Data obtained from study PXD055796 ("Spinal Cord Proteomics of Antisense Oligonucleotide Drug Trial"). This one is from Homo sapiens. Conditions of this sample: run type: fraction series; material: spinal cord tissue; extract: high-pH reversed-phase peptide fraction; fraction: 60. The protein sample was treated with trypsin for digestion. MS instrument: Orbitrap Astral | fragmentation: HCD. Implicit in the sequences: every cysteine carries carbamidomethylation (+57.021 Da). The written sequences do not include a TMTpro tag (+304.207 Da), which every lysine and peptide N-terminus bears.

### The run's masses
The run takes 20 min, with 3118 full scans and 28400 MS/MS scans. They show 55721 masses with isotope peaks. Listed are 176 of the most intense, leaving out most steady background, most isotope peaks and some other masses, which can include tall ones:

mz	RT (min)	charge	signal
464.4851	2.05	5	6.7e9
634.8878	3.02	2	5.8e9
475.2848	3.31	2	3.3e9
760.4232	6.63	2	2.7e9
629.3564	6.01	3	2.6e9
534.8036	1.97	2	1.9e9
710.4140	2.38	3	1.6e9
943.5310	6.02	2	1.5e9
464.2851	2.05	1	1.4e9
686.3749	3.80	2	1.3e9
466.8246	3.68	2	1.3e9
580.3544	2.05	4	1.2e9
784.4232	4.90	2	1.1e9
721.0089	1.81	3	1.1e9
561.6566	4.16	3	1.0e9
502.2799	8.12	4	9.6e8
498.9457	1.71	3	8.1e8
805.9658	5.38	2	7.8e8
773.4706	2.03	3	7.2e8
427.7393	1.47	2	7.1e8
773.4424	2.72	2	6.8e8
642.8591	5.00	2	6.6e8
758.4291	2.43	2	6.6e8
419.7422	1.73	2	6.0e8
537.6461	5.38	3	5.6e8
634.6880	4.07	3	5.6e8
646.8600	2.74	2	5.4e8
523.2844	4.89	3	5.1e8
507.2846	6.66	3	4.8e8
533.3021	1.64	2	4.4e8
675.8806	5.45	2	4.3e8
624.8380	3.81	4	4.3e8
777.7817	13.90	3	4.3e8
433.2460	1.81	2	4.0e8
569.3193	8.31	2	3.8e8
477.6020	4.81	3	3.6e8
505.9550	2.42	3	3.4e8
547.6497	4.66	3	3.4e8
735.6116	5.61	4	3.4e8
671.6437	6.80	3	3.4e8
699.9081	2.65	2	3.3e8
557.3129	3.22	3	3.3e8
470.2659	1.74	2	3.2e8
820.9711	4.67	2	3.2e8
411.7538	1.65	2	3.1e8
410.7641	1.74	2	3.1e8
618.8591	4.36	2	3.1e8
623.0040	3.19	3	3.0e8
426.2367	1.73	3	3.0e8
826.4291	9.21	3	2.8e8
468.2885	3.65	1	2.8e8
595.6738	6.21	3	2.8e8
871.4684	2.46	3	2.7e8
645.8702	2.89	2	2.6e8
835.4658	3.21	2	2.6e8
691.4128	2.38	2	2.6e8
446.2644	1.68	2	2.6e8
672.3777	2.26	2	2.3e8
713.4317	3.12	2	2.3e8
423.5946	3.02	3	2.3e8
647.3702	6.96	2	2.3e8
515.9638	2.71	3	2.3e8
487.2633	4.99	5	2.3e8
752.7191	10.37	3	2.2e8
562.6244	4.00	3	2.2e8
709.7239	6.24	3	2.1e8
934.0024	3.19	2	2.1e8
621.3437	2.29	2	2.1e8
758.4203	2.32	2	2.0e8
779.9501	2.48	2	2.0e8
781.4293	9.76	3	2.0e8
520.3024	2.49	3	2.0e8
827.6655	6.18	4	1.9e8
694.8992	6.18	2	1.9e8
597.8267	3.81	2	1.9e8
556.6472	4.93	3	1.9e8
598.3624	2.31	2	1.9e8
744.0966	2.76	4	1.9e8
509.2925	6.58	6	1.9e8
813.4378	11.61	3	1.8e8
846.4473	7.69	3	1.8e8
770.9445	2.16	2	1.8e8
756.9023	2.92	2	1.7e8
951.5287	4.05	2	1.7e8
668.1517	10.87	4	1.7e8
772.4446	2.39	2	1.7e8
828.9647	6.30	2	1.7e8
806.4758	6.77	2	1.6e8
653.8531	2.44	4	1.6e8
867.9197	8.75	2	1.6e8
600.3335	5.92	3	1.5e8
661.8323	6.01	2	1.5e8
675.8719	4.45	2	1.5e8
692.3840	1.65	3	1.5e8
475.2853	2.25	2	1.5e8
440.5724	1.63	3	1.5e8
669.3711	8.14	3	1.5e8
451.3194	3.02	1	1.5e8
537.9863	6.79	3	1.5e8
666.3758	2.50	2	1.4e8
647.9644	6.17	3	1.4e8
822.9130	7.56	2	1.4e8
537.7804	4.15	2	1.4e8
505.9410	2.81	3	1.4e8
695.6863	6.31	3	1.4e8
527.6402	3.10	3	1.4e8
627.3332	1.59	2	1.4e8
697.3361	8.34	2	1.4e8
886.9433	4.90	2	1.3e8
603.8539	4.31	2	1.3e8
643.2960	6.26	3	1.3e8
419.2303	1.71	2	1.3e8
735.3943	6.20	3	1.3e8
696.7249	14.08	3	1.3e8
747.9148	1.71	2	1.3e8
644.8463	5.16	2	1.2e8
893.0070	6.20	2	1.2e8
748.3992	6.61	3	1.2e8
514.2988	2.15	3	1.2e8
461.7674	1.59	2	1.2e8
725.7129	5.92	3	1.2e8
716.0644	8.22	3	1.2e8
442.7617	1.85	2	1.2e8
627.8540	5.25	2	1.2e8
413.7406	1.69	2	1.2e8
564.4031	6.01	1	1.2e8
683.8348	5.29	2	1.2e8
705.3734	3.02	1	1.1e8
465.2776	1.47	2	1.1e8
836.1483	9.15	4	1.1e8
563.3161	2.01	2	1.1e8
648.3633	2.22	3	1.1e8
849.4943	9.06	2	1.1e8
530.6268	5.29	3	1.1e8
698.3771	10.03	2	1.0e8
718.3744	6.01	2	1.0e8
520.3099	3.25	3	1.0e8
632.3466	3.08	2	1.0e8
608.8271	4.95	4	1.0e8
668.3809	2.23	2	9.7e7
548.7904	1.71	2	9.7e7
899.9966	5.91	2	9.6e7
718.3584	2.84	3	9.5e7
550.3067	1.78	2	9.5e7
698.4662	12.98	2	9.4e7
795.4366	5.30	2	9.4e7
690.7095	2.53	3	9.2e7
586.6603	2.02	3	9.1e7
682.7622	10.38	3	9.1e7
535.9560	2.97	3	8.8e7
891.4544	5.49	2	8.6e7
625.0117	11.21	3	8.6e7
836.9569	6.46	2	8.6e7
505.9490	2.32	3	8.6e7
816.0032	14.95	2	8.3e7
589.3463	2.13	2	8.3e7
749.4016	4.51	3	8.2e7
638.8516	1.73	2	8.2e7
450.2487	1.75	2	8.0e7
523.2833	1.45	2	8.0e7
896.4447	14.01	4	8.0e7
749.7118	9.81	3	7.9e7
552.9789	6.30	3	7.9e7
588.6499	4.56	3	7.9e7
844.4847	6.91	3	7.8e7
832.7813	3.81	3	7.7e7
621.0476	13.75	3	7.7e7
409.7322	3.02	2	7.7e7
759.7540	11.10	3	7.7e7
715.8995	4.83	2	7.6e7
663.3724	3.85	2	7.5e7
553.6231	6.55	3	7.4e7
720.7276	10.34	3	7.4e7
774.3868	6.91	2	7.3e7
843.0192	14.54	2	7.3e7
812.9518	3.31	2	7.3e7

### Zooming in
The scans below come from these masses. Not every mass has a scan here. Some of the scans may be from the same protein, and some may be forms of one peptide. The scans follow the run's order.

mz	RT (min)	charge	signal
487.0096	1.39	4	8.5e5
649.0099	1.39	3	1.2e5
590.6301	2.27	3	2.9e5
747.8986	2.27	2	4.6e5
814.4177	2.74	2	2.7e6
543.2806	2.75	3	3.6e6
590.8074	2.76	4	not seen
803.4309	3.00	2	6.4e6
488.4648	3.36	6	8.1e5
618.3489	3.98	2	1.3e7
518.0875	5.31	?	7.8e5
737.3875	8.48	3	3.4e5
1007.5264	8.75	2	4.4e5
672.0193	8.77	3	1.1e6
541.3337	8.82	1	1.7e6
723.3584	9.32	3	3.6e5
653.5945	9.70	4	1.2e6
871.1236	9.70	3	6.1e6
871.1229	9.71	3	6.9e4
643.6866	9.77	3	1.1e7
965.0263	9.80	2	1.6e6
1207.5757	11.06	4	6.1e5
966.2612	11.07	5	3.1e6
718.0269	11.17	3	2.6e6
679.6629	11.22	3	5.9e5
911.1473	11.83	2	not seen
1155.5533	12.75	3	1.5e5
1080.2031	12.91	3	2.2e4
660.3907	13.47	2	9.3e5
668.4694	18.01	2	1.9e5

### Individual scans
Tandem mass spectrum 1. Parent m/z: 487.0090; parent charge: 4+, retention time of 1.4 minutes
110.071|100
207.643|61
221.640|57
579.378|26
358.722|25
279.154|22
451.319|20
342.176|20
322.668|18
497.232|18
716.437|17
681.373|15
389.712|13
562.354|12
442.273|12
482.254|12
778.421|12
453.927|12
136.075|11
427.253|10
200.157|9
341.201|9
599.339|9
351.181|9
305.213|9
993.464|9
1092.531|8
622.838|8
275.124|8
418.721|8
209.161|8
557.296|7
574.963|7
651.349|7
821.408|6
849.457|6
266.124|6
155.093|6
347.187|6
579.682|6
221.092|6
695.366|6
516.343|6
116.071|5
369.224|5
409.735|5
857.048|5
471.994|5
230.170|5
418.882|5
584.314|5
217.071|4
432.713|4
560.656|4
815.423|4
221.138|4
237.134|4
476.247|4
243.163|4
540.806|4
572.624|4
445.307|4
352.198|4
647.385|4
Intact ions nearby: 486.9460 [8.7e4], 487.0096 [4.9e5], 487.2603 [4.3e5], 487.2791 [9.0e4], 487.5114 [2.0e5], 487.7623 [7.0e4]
Peak annotations: 451.319 [y1 +K], 579.378 [y2 +Q], 716.437 [y3 +H], 358.722 [y3^2], 427.253 [y4^2 +H], 622.838 [y7^2 +YEV], 651.349 [y8^2 +G], 442.273 [b1 +H], 221.640 [b1^2], 557.296 [b2 +D], 279.154 [b2^2], 322.668 [b3^2 +S], 351.181 [b4^2 +G], 432.713 [b5^2 +Y], 993.464 [b6 +E], 497.232 [b6^2], 1092.531 [b7 +V], 562.354 [y2-17], 342.176 [b4-18^2], 221.092 [internal GY], 237.134 [internal VH], 266.124 [internal HQ], 275.124 [internal HH], 110.071 [immonium H], 136.075 [immonium Y], 305.213 [whole tag]
Ranking:
* HDSGYEVHHQK (confidence 99%)
Protein: Amyloid-beta precursor protein (APP, P05067)

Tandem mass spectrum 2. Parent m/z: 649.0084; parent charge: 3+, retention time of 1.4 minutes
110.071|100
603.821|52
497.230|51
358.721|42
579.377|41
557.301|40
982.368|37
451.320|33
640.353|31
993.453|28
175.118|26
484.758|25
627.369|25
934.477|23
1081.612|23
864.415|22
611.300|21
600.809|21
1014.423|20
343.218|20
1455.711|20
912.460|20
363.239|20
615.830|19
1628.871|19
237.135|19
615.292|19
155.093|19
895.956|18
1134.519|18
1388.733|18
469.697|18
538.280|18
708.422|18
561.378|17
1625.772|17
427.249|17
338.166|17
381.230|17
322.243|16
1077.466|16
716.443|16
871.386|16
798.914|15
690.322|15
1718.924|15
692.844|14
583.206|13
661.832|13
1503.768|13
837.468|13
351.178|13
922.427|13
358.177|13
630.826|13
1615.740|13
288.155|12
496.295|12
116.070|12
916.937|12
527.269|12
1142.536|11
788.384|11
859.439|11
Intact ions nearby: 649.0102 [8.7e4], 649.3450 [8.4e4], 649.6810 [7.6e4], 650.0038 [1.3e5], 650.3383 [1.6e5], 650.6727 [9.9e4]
Same neutral mass as scan 1, in a different charge state and at about the same time. The peaks in common include scan 1's b4^2, b6, b6^2, y1, y2, y3, y3^2 and y4^2.
Peak annotations: 451.320 [y1 +K], 579.377 [y2 +Q], 716.443 [y3 +H], 358.721 [y3^2], 427.249 [y4^2 +H], 1081.612 [y6 +EV], 1388.733 [y9 +SGY], 1503.768 [y10 +D], 557.301 [b2 +HD], 351.178 [b4^2 +SG], 864.415 [b5 +Y], 993.453 [b6 +E], 497.230 [b6^2], 615.292 [b8^2 +VH], 110.071 [immonium H]
Ranking:
* HDSGYEVHHQK (confidence 99%)
Protein: Amyloid-beta precursor protein (APP, P05067)

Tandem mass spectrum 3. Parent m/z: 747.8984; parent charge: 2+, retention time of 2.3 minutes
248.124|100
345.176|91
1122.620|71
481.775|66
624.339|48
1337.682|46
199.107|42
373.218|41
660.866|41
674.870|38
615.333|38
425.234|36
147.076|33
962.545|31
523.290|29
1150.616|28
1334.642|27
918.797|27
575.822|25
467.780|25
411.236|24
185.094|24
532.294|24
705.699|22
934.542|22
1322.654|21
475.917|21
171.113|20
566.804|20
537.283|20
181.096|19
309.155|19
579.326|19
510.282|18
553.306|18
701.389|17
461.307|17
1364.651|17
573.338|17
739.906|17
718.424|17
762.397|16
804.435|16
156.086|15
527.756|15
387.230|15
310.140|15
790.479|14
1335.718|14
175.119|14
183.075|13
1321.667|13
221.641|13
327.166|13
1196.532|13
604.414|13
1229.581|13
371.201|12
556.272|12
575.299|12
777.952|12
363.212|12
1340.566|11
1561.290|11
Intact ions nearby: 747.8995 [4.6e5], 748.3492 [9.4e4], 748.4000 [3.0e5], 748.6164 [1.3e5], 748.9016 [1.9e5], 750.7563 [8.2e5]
Peak annotations: 147.076 [y1 +Q], 248.124 [y2 +T], 345.176 [y3 +P], 461.307 [b1 +R], 718.424 [b3 +EQ], 962.545 [b5 +ML], 481.775 [b5^2], 532.294 [b6^2 +T], 1150.616 [b7 +S], 575.822 [b7^2], 624.339 [b8^2 +P], 674.870 [b9^2 +T], 327.166 [y3-18], 573.338 [b2-17], 701.389 [b3-17], 523.290 [b6-18^2], 566.804 [b7-18^2], 615.333 [b8-18^2], 934.542 [a5], 1122.620 [a7], 171.113 [internal PT-28], 181.096 [internal PT-18], 185.094 [internal SP], 199.107 [internal PT]
Ranking:
* REQMLTSPTQ (confidence 99%)
Protein: Acylglycerol kinase, mitochondrial (AGK, Q53H12)

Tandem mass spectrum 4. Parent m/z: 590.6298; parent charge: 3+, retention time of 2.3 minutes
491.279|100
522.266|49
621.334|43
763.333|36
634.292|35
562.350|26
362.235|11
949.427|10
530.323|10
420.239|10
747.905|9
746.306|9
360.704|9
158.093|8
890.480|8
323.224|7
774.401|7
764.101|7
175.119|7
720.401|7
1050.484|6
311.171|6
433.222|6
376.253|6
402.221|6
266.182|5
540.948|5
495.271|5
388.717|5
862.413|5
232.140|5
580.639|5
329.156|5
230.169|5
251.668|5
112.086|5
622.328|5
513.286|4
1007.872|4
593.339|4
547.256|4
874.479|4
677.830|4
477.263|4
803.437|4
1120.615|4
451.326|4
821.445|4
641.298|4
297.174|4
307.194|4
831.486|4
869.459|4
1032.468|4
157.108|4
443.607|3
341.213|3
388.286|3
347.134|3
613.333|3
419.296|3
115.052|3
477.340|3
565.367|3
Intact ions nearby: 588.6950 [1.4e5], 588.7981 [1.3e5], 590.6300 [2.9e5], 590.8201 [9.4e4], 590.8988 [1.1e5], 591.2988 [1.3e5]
Peak annotations: 175.119 [y1 +R], 232.140 [y2 +G], 433.222 [y4 +SN], 547.256 [y5 +N], 634.292 [y6 +S], 763.333 [y7 +E], 862.413 [y8 +V], 949.427 [y9 +S], 1050.484 [y10 +T], 362.235 [b1 +G], 522.266 [b2 +C], 621.334 [b3 +V], 720.401 [b4 +V], 821.445 [b5 +T], 157.108 [y1-18], 158.093 [y1-17], 329.156 [y3-17], 746.306 [y7-17], 1032.468 [y10-18], 803.437 [b5-18], 890.480 [b6-18], 593.339 [a3], 112.086 [immonium R-17]
Ranking:
* GCVVTSVESNSNGR (confidence 99%)
Protein: Pleckstrin (PLEK, P08567)

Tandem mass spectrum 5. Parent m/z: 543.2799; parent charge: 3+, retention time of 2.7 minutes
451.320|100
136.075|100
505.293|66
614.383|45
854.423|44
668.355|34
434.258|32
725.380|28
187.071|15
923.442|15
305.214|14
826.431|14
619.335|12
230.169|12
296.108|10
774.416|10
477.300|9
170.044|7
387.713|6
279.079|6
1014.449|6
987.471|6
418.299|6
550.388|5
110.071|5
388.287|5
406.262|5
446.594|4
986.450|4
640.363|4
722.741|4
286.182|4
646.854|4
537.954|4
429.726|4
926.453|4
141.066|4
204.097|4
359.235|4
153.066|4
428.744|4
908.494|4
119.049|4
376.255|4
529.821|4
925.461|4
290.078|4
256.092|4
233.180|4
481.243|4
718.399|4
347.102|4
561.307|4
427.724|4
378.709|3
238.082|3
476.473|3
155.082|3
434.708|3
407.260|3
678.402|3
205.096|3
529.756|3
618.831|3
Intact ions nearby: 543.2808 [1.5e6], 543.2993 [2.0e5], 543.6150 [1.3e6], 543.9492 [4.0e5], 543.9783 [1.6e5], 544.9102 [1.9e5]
Peak annotations: 451.320 [y1 +K], 614.383 [y2 +Y], 774.416 [y3 +C], 387.713 [y3^2], 434.258 [b1 +E], 505.293 [b2 +A], 668.355 [b3 +Y], 725.380 [b4 +G], 854.423 [b5 +E], 1014.449 [b6 +C], 406.262 [a1], 477.300 [a2], 640.363 [a3], 826.431 [a5], 187.071 [internal GE], 290.078 [internal EC], 347.102 [internal GEC], 136.075 [immonium Y], 305.214 [whole tag]
Ranking:
* EAYGECYK (confidence 99%)
Protein: Collagen alpha-2(VI) chain (COL6A2, P12110)

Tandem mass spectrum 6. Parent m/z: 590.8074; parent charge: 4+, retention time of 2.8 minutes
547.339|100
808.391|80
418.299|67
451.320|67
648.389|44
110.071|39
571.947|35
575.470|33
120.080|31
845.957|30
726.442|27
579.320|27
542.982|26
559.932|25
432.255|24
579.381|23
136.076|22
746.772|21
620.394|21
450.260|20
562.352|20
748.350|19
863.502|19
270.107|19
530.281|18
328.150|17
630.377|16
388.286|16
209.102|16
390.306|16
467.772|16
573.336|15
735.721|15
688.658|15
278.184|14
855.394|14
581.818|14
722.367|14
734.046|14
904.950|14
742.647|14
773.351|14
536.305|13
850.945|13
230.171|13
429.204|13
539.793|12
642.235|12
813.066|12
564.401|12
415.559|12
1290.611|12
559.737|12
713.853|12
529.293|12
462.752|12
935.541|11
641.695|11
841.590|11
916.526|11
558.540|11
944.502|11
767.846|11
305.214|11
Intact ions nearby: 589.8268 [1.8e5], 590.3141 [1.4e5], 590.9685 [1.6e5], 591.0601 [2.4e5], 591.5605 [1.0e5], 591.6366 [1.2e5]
Peak annotations: 451.320 [y1 +K], 579.381 [y2 +Q], 726.442 [y3 +F], 863.502 [y4 +H], 432.255 [y4^2], 467.772 [y5^2 +A], 536.305 [y6^2 +H], 722.367 [y9^2 +ENE], 808.391 [y11^2 +GD], 418.299 [b1 +L], 547.339 [b2 +E], 648.389 [b3 +T], 562.352 [y2-17], 630.377 [b3-18], 390.306 [a1], 620.394 [a3], 209.102 [internal HA], 270.107 [internal PGD], 328.150 [internal ETP], 642.235 [internal PGDENE], 110.071 [immonium H], 120.080 [immonium F], 305.214 [whole tag]
Ranking:
* LETPGDENEHAHFQK (confidence 99%)
Protein: Amyloid-beta precursor protein (APP, P05067)

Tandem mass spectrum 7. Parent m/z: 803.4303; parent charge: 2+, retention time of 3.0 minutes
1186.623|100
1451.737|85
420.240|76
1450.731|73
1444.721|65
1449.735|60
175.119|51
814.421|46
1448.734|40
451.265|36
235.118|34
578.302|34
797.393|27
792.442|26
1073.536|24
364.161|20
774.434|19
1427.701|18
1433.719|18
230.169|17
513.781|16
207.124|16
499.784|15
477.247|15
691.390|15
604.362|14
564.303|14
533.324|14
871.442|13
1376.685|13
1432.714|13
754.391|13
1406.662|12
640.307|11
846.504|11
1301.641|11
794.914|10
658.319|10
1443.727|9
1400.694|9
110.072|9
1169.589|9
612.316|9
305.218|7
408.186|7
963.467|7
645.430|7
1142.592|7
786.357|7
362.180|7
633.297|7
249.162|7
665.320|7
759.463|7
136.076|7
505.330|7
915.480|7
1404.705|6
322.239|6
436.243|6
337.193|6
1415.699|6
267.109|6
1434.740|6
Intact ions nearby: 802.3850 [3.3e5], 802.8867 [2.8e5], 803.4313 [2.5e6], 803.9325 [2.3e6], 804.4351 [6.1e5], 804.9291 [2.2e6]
Peak annotations: 175.119 [y1 +R], 451.265 [y3 +LY], 814.421 [y6 +PHE], 1073.536 [y9 +AST], 1186.623 [y10 +I], 420.240 [b1 +D], 533.324 [b2 +I], 604.362 [b3 +A], 691.390 [b4 +S], 792.442 [b5 +T], 513.781 [b7^2 +PH], 578.302 [b8^2 +E], 797.393 [y6-17], 1169.589 [y10-17], 774.434 [b5-18], 505.330 [a2], 794.914 [parent-17^2], 207.124 [internal PH-28], 235.118 [internal PH], 267.109 [internal HE], 364.161 [internal PHE], 477.247 [internal PHEL], 640.307 [internal PHELY], 110.072 [immonium H], 136.076 [immonium Y]
Ranking:
* DIASTPHELYR (confidence 99%)
Protein: Collagen alpha-2(VI) chain (COL6A2, P12110)

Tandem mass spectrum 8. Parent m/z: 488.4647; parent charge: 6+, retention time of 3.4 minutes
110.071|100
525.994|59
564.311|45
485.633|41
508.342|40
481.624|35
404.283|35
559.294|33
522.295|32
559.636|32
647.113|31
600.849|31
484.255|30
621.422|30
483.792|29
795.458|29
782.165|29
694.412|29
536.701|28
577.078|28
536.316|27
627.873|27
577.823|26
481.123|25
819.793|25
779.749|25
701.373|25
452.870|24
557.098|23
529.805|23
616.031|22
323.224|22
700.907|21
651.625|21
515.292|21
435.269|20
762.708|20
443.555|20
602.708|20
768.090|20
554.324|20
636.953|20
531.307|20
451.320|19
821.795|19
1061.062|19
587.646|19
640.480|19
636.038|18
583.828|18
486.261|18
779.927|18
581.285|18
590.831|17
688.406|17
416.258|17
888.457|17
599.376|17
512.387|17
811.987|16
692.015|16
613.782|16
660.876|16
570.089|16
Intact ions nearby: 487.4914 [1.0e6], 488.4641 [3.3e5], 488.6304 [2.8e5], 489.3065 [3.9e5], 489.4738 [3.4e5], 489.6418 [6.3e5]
Peak annotations: none
Ranking: none found

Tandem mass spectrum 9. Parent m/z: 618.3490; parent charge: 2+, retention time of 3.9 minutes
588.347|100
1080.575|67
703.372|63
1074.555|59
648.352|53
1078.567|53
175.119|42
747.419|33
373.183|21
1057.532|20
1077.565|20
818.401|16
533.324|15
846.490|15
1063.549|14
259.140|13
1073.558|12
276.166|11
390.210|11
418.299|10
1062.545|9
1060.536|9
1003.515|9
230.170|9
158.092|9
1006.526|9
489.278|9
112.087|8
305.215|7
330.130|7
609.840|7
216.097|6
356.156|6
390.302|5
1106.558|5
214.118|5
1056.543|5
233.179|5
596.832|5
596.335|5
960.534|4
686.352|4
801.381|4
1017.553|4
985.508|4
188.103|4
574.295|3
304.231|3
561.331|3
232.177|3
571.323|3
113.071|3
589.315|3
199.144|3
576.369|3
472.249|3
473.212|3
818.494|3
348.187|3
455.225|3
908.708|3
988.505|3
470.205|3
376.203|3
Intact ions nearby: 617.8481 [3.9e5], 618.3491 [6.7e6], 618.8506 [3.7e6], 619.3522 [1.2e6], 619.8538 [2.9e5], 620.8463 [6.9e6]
Peak annotations: 175.119 [y1 +R], 276.166 [y2 +T], 390.210 [y3 +N], 489.278 [y4 +V], 588.347 [y5 +V], 703.372 [y6 +D], 818.401 [y7 +D], 418.299 [b1 +I], 533.324 [b2 +D], 648.352 [b3 +D], 747.419 [b4 +V], 846.490 [b5 +V], 960.534 [b6 +N], 158.092 [y1-17], 259.140 [y2-17], 373.183 [y3-17], 472.249 [y4-17], 571.323 [y5-17], 686.352 [y6-17], 801.381 [y7-17], 390.302 [a1], 818.494 [a5], 609.840 [parent-17^2], 188.103 [internal NT-28], 199.144 [internal VV], 214.118 [internal VN], 216.097 [internal NT], 330.130 [internal DDV], 112.087 [immonium R-17], 305.215 [whole tag]
Ranking:
* IDDVVNTR (confidence 99%)
Protein: T-complex protein 1 subunit delta (CCT4, P50991)

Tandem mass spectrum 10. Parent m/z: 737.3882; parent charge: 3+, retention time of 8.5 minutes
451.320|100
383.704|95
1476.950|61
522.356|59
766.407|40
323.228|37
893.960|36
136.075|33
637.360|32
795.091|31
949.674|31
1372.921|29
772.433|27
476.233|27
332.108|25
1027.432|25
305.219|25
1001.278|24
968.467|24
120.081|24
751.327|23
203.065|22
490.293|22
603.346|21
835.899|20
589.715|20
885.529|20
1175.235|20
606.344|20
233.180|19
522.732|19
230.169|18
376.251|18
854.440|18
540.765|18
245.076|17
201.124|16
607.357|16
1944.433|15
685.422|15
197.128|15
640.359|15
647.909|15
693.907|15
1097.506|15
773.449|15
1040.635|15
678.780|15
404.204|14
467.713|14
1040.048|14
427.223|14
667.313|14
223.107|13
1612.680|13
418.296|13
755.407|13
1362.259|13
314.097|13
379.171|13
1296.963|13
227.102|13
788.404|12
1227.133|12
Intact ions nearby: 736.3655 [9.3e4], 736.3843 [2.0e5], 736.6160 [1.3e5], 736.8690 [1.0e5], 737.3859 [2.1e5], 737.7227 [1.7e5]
Peak annotations: 451.320 [y1 +K], 522.356 [y2 +A], 685.422 [y3 +Y], 885.529 [y5 +LS], 376.251 [b1 +A], 490.293 [b2 +N], 637.360 [b3 +F], 766.407 [b4 +E], 968.467 [b6 +SD], 1097.506 [b7 +E], 314.097 [internal ESD-18], 332.108 [internal ESD], 120.081 [immonium F], 136.075 [immonium Y]
Ranking:
* ANFESDEVELSYAK (confidence 99%)
Protein: Heterogeneous nuclear ribonucleoprotein U (HNRNPU, Q00839)

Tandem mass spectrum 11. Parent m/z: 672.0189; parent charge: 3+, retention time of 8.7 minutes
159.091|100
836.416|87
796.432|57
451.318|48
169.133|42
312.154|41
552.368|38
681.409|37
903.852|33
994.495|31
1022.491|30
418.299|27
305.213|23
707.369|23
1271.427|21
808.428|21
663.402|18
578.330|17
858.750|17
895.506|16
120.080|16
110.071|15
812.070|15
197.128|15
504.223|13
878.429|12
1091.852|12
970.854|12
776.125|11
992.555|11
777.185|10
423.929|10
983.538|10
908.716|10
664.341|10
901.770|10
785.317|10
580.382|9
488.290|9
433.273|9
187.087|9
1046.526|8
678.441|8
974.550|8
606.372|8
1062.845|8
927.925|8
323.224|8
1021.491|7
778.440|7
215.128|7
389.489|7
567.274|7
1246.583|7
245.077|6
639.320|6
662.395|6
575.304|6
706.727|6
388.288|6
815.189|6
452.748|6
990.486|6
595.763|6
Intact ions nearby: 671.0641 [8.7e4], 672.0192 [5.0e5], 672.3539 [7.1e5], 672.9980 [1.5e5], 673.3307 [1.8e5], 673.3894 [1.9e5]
Peak annotations: 451.318 [y1 +K], 552.368 [y2 +T], 681.409 [y3 +E], 796.432 [y4 +D], 895.506 [y5 +V], 992.555 [y6 +P], 418.299 [b1 +L], 578.330 [b2 +C], 707.369 [b3 +E], 836.416 [b4 +E], 1022.491 [b5 +W], 663.402 [y3-18], 974.550 [y6-18], 994.495 [a5], 169.133 [internal PV-28], 197.128 [internal PV], 245.077 [internal DE], 312.154 [internal PVD], 159.091 [immonium W], 305.213 [whole tag]
Ranking:
* LCEEWPVDETK (confidence 99%)
Protein: Ubiquinol-cytochrome c reductase complex assembly factor 2 (UQCC2, Q9BRT2)

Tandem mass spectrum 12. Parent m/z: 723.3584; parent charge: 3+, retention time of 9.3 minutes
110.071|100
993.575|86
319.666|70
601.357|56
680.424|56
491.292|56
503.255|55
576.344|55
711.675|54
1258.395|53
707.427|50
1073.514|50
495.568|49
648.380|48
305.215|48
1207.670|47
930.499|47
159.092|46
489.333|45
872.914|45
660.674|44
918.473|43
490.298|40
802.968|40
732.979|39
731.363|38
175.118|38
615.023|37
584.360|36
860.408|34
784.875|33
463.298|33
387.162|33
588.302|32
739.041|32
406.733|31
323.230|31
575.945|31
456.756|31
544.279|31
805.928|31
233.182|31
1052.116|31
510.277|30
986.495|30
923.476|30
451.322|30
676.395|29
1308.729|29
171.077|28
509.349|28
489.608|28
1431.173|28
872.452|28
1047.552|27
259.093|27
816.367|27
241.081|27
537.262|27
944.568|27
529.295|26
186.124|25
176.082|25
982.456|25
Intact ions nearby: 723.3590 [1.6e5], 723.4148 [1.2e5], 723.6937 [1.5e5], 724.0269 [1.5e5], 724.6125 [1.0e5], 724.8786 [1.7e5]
Peak annotations: 175.118 [y1 +R], 503.255 [y4 +VND], 731.363 [y6 +EV], 860.408 [y7 +E], 1073.514 [y9 +NV], 537.262 [y9^2], 491.292 [b1 +W], 982.456 [b5], 387.162 [y3-17], 463.298 [a1], 159.092 [immonium W], 305.215 [whole tag]
Ranking:
* WM[Oxidation]QSELNVEEVVNDR (confidence 99%)
Protein: Protein MIX23 (MIX23, Q4VC31)

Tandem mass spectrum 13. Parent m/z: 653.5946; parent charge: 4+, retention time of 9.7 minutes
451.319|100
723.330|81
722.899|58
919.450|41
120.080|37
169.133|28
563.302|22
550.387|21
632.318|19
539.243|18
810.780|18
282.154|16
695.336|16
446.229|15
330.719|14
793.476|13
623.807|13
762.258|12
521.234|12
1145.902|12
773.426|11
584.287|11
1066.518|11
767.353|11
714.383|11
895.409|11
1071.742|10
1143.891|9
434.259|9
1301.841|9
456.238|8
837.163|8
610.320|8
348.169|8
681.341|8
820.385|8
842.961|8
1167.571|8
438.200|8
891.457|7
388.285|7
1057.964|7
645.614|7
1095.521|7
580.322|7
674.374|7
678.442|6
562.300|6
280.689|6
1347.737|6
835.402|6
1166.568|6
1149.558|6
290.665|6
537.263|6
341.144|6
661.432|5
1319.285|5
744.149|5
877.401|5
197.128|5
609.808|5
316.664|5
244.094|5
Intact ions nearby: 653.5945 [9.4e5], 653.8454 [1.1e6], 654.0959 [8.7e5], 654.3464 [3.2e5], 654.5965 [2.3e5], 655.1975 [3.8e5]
Peak annotations: 451.319 [y1 +K], 550.387 [y2 +V], 678.442 [y3 +Q], 793.476 [y4 +D], 1347.737 [y10], 674.374 [y10^2], 722.899 [y11^2 +P], 773.426 [y12^2 +T], 434.259 [b1 +E], 563.302 [b2 +E], 723.330 [b3 +C], 820.385 [b4 +P], 919.450 [b5 +V], 1066.518 [b6 +F], 1167.571 [b7 +T], 714.383 [y11-17^2], 1149.558 [b7-18], 695.336 [a3], 891.457 [a5], 169.133 [internal PV-28], 197.128 [internal PV], 244.094 [internal DQ], 341.144 [internal PGGE], 438.200 [internal PPGGE], 539.243 [internal PPGGET], 120.080 [immonium F]
Ranking:
* EECPVFTPPGGETLDQVK (confidence 99%)
Protein: Fructose-2,6-bisphosphatase TIGAR (TIGAR, Q9NQ88)

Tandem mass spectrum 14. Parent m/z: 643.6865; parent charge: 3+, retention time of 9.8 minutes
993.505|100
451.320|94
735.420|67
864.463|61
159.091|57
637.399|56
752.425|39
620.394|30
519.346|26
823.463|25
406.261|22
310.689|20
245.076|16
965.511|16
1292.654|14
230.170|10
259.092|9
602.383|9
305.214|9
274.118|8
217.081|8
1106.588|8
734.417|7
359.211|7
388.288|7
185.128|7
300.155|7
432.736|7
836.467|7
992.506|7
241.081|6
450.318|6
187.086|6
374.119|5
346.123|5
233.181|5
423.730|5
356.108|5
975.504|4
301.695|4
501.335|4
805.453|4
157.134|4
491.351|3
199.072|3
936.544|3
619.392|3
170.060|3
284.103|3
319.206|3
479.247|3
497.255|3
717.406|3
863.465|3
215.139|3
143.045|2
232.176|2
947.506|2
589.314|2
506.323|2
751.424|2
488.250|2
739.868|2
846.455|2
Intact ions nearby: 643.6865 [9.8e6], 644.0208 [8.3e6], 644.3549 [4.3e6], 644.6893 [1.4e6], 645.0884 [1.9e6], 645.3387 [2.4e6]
Peak annotations: 451.320 [y1 +K], 637.399 [y2 +W], 319.206 [y2^2], 752.425 [y3 +D], 823.463 [y4 +A], 936.544 [y5 +L], 406.261 [b1 +T], 519.346 [b2 +L], 620.394 [b3 +T], 735.420 [b4 +D], 864.463 [b5 +E], 993.505 [b6 +E], 1106.588 [b7 +L], 1292.654 [b9 +AD], 619.392 [y2-18], 310.689 [y2-17^2], 734.417 [y3-18], 805.453 [y4-18], 501.335 [b2-18], 602.383 [b3-18], 717.406 [b4-18], 846.455 [b5-18], 975.504 [b6-18], 491.351 [a2], 836.467 [a5], 965.511 [a6], 157.134 [internal LA-28], 185.128 [internal LA], 199.072 [internal TD-18], 215.139 [internal LT], 217.081 [internal TD], 241.081 [internal EE-18], 245.076 [internal DE], 259.092 [internal EE], 300.155 [internal LAD], 346.123 [internal TDE], 356.108 [internal DEE-18], 374.119 [internal DEE], 159.091 [immonium W], 305.214 [whole tag]
Ranking:
* TLTDEELADWK (confidence 99%)
Protein: Signal transducer and activator of transcription 3 (STAT3, P40763)

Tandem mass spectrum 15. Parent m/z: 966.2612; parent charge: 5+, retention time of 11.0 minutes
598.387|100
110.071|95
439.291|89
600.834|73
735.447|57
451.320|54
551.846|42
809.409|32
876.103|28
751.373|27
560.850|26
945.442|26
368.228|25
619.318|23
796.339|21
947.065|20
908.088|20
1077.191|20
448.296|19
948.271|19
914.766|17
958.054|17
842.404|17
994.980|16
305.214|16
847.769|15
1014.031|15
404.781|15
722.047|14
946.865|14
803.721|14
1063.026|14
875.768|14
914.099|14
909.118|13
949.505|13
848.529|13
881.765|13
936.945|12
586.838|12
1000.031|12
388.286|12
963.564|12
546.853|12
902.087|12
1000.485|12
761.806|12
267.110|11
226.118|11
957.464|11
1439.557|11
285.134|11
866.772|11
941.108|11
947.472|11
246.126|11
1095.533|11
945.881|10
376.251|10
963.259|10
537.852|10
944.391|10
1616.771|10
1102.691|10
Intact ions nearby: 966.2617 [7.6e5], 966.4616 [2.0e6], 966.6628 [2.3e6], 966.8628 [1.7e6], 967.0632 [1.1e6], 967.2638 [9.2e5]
Peak annotations: 451.320 [y1 +K], 598.387 [y2 +F], 735.447 [y3 +H], 368.228 [y3^2], 848.529 [y4 +L], 963.564 [y5 +D], 619.318 [y7^2 +NC], 751.373 [y9^2 +TY], 1616.771 [y10 +D], 945.442 [y12^2 +CL], 994.980 [y13^2 +V], 376.251 [b1 +A], 404.781 [b2^2 +K], 600.834 [b5^2 +S[Phospho]PQ], 1063.026 [b13^2], 803.721 [b15^3 +HF], 914.099 [b18^3 +DDT], 936.945 [y12-17^2], 439.291 [b3-98^2], 1102.691 [b5-98], 551.846 [b5-98^2], 949.505 [b12-98^2], 1014.031 [b13-98^2], 226.118 [internal PQ], 267.110 [internal EH], 285.134 [internal HF], 110.071 [immonium H], 305.214 [whole tag]
Ranking:
* AKS[Phospho]PQPPVEEEDEHFDDTVVCLDTYNCDLHFK (confidence 99%)
Protein: Heterogeneous nuclear ribonucleoprotein U (HNRNPU, Q00839)

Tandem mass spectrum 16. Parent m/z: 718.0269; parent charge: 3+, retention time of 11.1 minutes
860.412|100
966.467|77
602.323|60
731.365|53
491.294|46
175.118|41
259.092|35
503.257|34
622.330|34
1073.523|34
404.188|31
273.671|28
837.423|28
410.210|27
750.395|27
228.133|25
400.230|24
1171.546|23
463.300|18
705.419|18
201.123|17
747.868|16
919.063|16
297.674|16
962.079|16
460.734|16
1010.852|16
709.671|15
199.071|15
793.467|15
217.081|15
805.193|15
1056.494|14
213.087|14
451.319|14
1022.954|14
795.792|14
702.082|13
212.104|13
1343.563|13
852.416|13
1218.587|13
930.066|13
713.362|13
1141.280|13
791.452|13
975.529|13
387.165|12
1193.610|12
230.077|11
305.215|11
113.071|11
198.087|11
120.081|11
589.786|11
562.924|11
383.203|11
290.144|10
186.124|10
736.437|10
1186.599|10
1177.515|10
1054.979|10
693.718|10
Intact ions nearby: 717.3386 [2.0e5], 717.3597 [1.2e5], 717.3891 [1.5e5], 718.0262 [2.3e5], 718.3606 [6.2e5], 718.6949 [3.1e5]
Compared with scan 12, this peptide measures about 15.99 Da lighter. Recurring here: scan 12's b1, y1, y4, y6, y7 and y9. Moved by the same mass: that scan's b5 to 966.467.
Peak annotations: 175.118 [y1 +R], 290.144 [y2 +D], 404.188 [y3 +N], 503.257 [y4 +V], 602.323 [y5 +V], 731.365 [y6 +E], 860.412 [y7 +E], 1073.523 [y9 +NV], 1186.599 [y10 +L], 491.294 [b1 +W], 622.330 [b2 +M], 750.395 [b3 +Q], 837.423 [b4 +S], 966.467 [b5 +E], 1193.610 [b7 +LN], 387.165 [y3-17], 713.362 [y6-18], 1056.494 [y9-17], 463.300 [a1], 199.071 [internal SE-18], 217.081 [internal SE], 228.133 [internal LN], 230.077 [internal ND], 259.092 [internal EE], 305.215 [whole tag]
Ranking:
* WMQSELNVEEVVNDR (confidence 99%)
Protein: Protein MIX23 (MIX23, Q4VC31)

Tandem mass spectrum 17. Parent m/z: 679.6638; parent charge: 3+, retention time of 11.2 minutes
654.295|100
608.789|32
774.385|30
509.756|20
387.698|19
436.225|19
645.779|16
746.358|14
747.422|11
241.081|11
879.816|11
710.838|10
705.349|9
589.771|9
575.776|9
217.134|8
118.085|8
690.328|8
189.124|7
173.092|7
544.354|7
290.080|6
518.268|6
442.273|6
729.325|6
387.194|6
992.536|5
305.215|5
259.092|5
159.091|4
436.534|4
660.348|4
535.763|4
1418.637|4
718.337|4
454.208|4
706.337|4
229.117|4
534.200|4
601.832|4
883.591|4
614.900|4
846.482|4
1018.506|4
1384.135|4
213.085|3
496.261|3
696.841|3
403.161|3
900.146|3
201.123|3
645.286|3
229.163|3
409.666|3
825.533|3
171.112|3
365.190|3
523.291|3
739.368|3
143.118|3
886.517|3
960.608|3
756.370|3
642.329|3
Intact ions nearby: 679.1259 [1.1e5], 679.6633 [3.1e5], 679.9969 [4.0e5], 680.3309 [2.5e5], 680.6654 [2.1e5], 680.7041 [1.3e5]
Peak annotations: 118.085 [y1 +V], 189.124 [y2 +A], 442.273 [b1 +H], 660.348 [b3 +SM], 774.385 [b4 +N], 387.698 [b4^2], 436.225 [b5^2 +P], 1018.506 [b6 +F], 509.756 [b6^2], 589.771 [b7^2 +C], 654.295 [b8^2 +E], 710.838 [b9^2 +I], 746.358 [b10^2 +A], 171.112 [y2-18], 642.329 [b3-18], 756.370 [b4-18], 645.286 [b8-18^2], 645.779 [b8-17^2], 201.123 [internal VE-28], 229.117 [internal VE], 241.081 [internal EE-18], 259.092 [internal EE], 290.080 [internal CE], 403.161 [internal CEI], 534.200 [internal PFCE], 305.215 [whole tag]
Ranking:
* HSMNPFCEIAVEEAV (confidence 99%)
Protein: Electron transfer flavoprotein subunit beta (ETFB, P38117)

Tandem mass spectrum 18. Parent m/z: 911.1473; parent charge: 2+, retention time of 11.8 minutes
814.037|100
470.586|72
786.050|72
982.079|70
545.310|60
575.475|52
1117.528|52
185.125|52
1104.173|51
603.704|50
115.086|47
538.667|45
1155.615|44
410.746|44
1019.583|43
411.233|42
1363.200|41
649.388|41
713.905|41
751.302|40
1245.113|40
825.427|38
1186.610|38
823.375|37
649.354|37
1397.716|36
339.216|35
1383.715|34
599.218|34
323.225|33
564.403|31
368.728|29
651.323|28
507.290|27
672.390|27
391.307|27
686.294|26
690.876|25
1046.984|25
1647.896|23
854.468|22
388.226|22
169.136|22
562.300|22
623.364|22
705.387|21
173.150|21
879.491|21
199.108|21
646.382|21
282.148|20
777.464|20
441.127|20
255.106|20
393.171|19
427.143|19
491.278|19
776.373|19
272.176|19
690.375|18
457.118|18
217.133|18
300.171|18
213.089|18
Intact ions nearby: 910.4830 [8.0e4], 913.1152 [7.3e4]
Peak annotations: none
Ranking: no peptide assigned

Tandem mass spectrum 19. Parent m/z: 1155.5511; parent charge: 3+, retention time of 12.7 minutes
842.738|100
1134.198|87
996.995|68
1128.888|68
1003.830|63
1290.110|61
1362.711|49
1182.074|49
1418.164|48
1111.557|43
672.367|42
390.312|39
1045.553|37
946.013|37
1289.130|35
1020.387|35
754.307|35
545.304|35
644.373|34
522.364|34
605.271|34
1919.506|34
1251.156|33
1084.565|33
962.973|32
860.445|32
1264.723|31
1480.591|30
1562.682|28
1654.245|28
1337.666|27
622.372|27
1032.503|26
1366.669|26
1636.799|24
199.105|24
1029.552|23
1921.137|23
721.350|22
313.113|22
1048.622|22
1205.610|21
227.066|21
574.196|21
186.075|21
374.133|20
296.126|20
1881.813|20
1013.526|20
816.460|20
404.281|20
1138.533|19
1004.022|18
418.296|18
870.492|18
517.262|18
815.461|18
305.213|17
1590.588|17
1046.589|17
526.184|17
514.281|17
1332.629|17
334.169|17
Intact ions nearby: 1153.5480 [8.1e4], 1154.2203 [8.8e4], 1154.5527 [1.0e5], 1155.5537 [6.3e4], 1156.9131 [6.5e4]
Peak annotations: none
Ranking: unknown

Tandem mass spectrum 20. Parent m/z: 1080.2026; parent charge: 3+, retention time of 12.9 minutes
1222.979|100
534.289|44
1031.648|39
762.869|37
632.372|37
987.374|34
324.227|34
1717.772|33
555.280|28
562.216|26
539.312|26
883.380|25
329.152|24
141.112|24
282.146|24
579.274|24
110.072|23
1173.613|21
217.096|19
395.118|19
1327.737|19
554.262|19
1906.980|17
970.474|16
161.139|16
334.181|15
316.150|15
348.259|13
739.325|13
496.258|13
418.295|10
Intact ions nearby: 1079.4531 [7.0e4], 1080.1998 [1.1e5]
Peak annotations: none
Ranking: unassigned

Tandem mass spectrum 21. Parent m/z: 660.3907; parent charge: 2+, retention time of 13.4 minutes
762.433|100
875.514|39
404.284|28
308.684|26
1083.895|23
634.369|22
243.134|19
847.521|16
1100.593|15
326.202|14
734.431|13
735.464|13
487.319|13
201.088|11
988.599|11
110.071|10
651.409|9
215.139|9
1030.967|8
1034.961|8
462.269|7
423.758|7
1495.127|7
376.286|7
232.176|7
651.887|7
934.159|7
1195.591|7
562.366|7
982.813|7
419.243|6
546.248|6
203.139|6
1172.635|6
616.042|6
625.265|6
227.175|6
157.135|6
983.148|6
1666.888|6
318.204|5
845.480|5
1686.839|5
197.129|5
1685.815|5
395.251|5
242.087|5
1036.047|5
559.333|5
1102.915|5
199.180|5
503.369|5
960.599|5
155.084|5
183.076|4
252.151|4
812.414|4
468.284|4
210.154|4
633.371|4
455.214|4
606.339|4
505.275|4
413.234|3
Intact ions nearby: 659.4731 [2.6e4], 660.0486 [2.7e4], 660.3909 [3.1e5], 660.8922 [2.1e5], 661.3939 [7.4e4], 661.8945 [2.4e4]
Peak annotations: 203.139 [y2 +AI], 404.284 [b1 +V], 634.369 [b3 +TE], 762.433 [b4 +Q], 875.514 [b5 +L], 988.599 [b6 +I], 487.319 [b2-18], 376.286 [a1], 734.431 [a4], 847.521 [a5], 960.599 [a6]
Ranking:
* VTEQLIEAI (confidence 99%)
Protein: Calcium/calmodulin-dependent protein kinase type II subunit delta (CAMK2D, Q13557) (or a close relative)

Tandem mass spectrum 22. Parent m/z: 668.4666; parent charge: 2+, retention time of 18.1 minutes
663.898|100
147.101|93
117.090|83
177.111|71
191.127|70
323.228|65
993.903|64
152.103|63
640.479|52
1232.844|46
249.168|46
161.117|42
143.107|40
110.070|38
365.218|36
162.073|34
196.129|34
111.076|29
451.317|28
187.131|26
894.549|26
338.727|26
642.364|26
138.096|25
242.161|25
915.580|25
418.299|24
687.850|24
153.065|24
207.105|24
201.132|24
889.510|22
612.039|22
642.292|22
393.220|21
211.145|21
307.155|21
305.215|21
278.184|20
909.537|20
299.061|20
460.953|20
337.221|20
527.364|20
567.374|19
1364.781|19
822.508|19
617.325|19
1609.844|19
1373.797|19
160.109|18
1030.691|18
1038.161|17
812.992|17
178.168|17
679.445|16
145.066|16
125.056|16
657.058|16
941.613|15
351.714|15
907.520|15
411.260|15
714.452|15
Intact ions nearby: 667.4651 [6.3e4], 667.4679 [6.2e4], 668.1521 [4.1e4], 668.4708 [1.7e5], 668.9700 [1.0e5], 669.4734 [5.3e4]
Peak annotations: none
Ranking: unassigned

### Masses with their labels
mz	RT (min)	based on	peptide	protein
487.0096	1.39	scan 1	HDSGYEVHHQK	APP
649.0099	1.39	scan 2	HDSGYEVHHQK	APP
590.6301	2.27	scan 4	GCVVTSVESNSNGR	PLEK
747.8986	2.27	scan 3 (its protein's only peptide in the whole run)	REQMLTSPTQ	AGK (rests on one peptide)
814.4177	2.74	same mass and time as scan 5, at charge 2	EAYGECYK	COL6A2
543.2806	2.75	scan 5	EAYGECYK	COL6A2
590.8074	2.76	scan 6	LETPGDENEHAHFQK	APP
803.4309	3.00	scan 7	DIASTPHELYR	COL6A2
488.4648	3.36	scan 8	unknown	-
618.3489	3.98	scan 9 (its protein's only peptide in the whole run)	IDDVVNTR	CCT4 (rests on one peptide)
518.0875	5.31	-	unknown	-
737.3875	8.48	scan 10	ANFESDEVELSYAK	HNRNPU
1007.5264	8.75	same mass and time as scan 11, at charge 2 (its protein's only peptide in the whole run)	LCEEWPVDETK	UQCC2 (rests on one peptide)
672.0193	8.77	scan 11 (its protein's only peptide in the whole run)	LCEEWPVDETK	UQCC2 (rests on one peptide)
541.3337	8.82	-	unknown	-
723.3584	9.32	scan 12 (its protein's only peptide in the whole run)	WM[Oxidation]QSELNVEEVVNDR	MIX23 (rests on one peptide)
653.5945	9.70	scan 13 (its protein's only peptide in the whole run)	EECPVFTPPGGETLDQVK	TIGAR (rests on one peptide)
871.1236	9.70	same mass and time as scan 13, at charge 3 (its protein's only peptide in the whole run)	EECPVFTPPGGETLDQVK	TIGAR (rests on one peptide)
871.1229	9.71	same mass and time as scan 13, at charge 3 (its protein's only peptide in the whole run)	EECPVFTPPGGETLDQVK	TIGAR (rests on one peptide)
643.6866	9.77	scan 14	TLTDEELADWK	STAT3
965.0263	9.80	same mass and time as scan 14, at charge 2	TLTDEELADWK	STAT3
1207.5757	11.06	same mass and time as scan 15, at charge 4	AKS[Phospho]PQPPVEEEDEHFDDTVVCLDTYNCDLHFK	HNRNPU
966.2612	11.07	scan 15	AKS[Phospho]PQPPVEEEDEHFDDTVVCLDTYNCDLHFK	HNRNPU
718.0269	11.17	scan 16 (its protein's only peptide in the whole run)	WMQSELNVEEVVNDR	MIX23 (rests on one peptide)
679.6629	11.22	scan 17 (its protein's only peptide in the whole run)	HSMNPFCEIAVEEAV	ETFB (rests on one peptide)
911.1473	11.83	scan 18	unknown	-
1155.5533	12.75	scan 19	unknown	-
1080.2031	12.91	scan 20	unknown	-
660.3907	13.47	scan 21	VTEQLIEAI	CAMK2D (or a close relative)
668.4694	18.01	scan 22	unknown	-

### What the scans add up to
- Scans 1, 2 and 6: 2 peptides of Amyloid-beta precursor protein (APP, P05067). These scans cover residues 379-393 and 677-687 of its 770 residues.
- Scans 5 and 7: 2 peptides of Collagen alpha-2(VI) chain (COL6A2, P12110). These scans cover residues 203-213 and 241-248 of its 1019 residues.
- Scans 10 and 15: 2 peptides of Heterogeneous nuclear ribonucleoprotein U (HNRNPU, Q00839). These scans cover residues 269-300 and 410-423 of its 825 residues.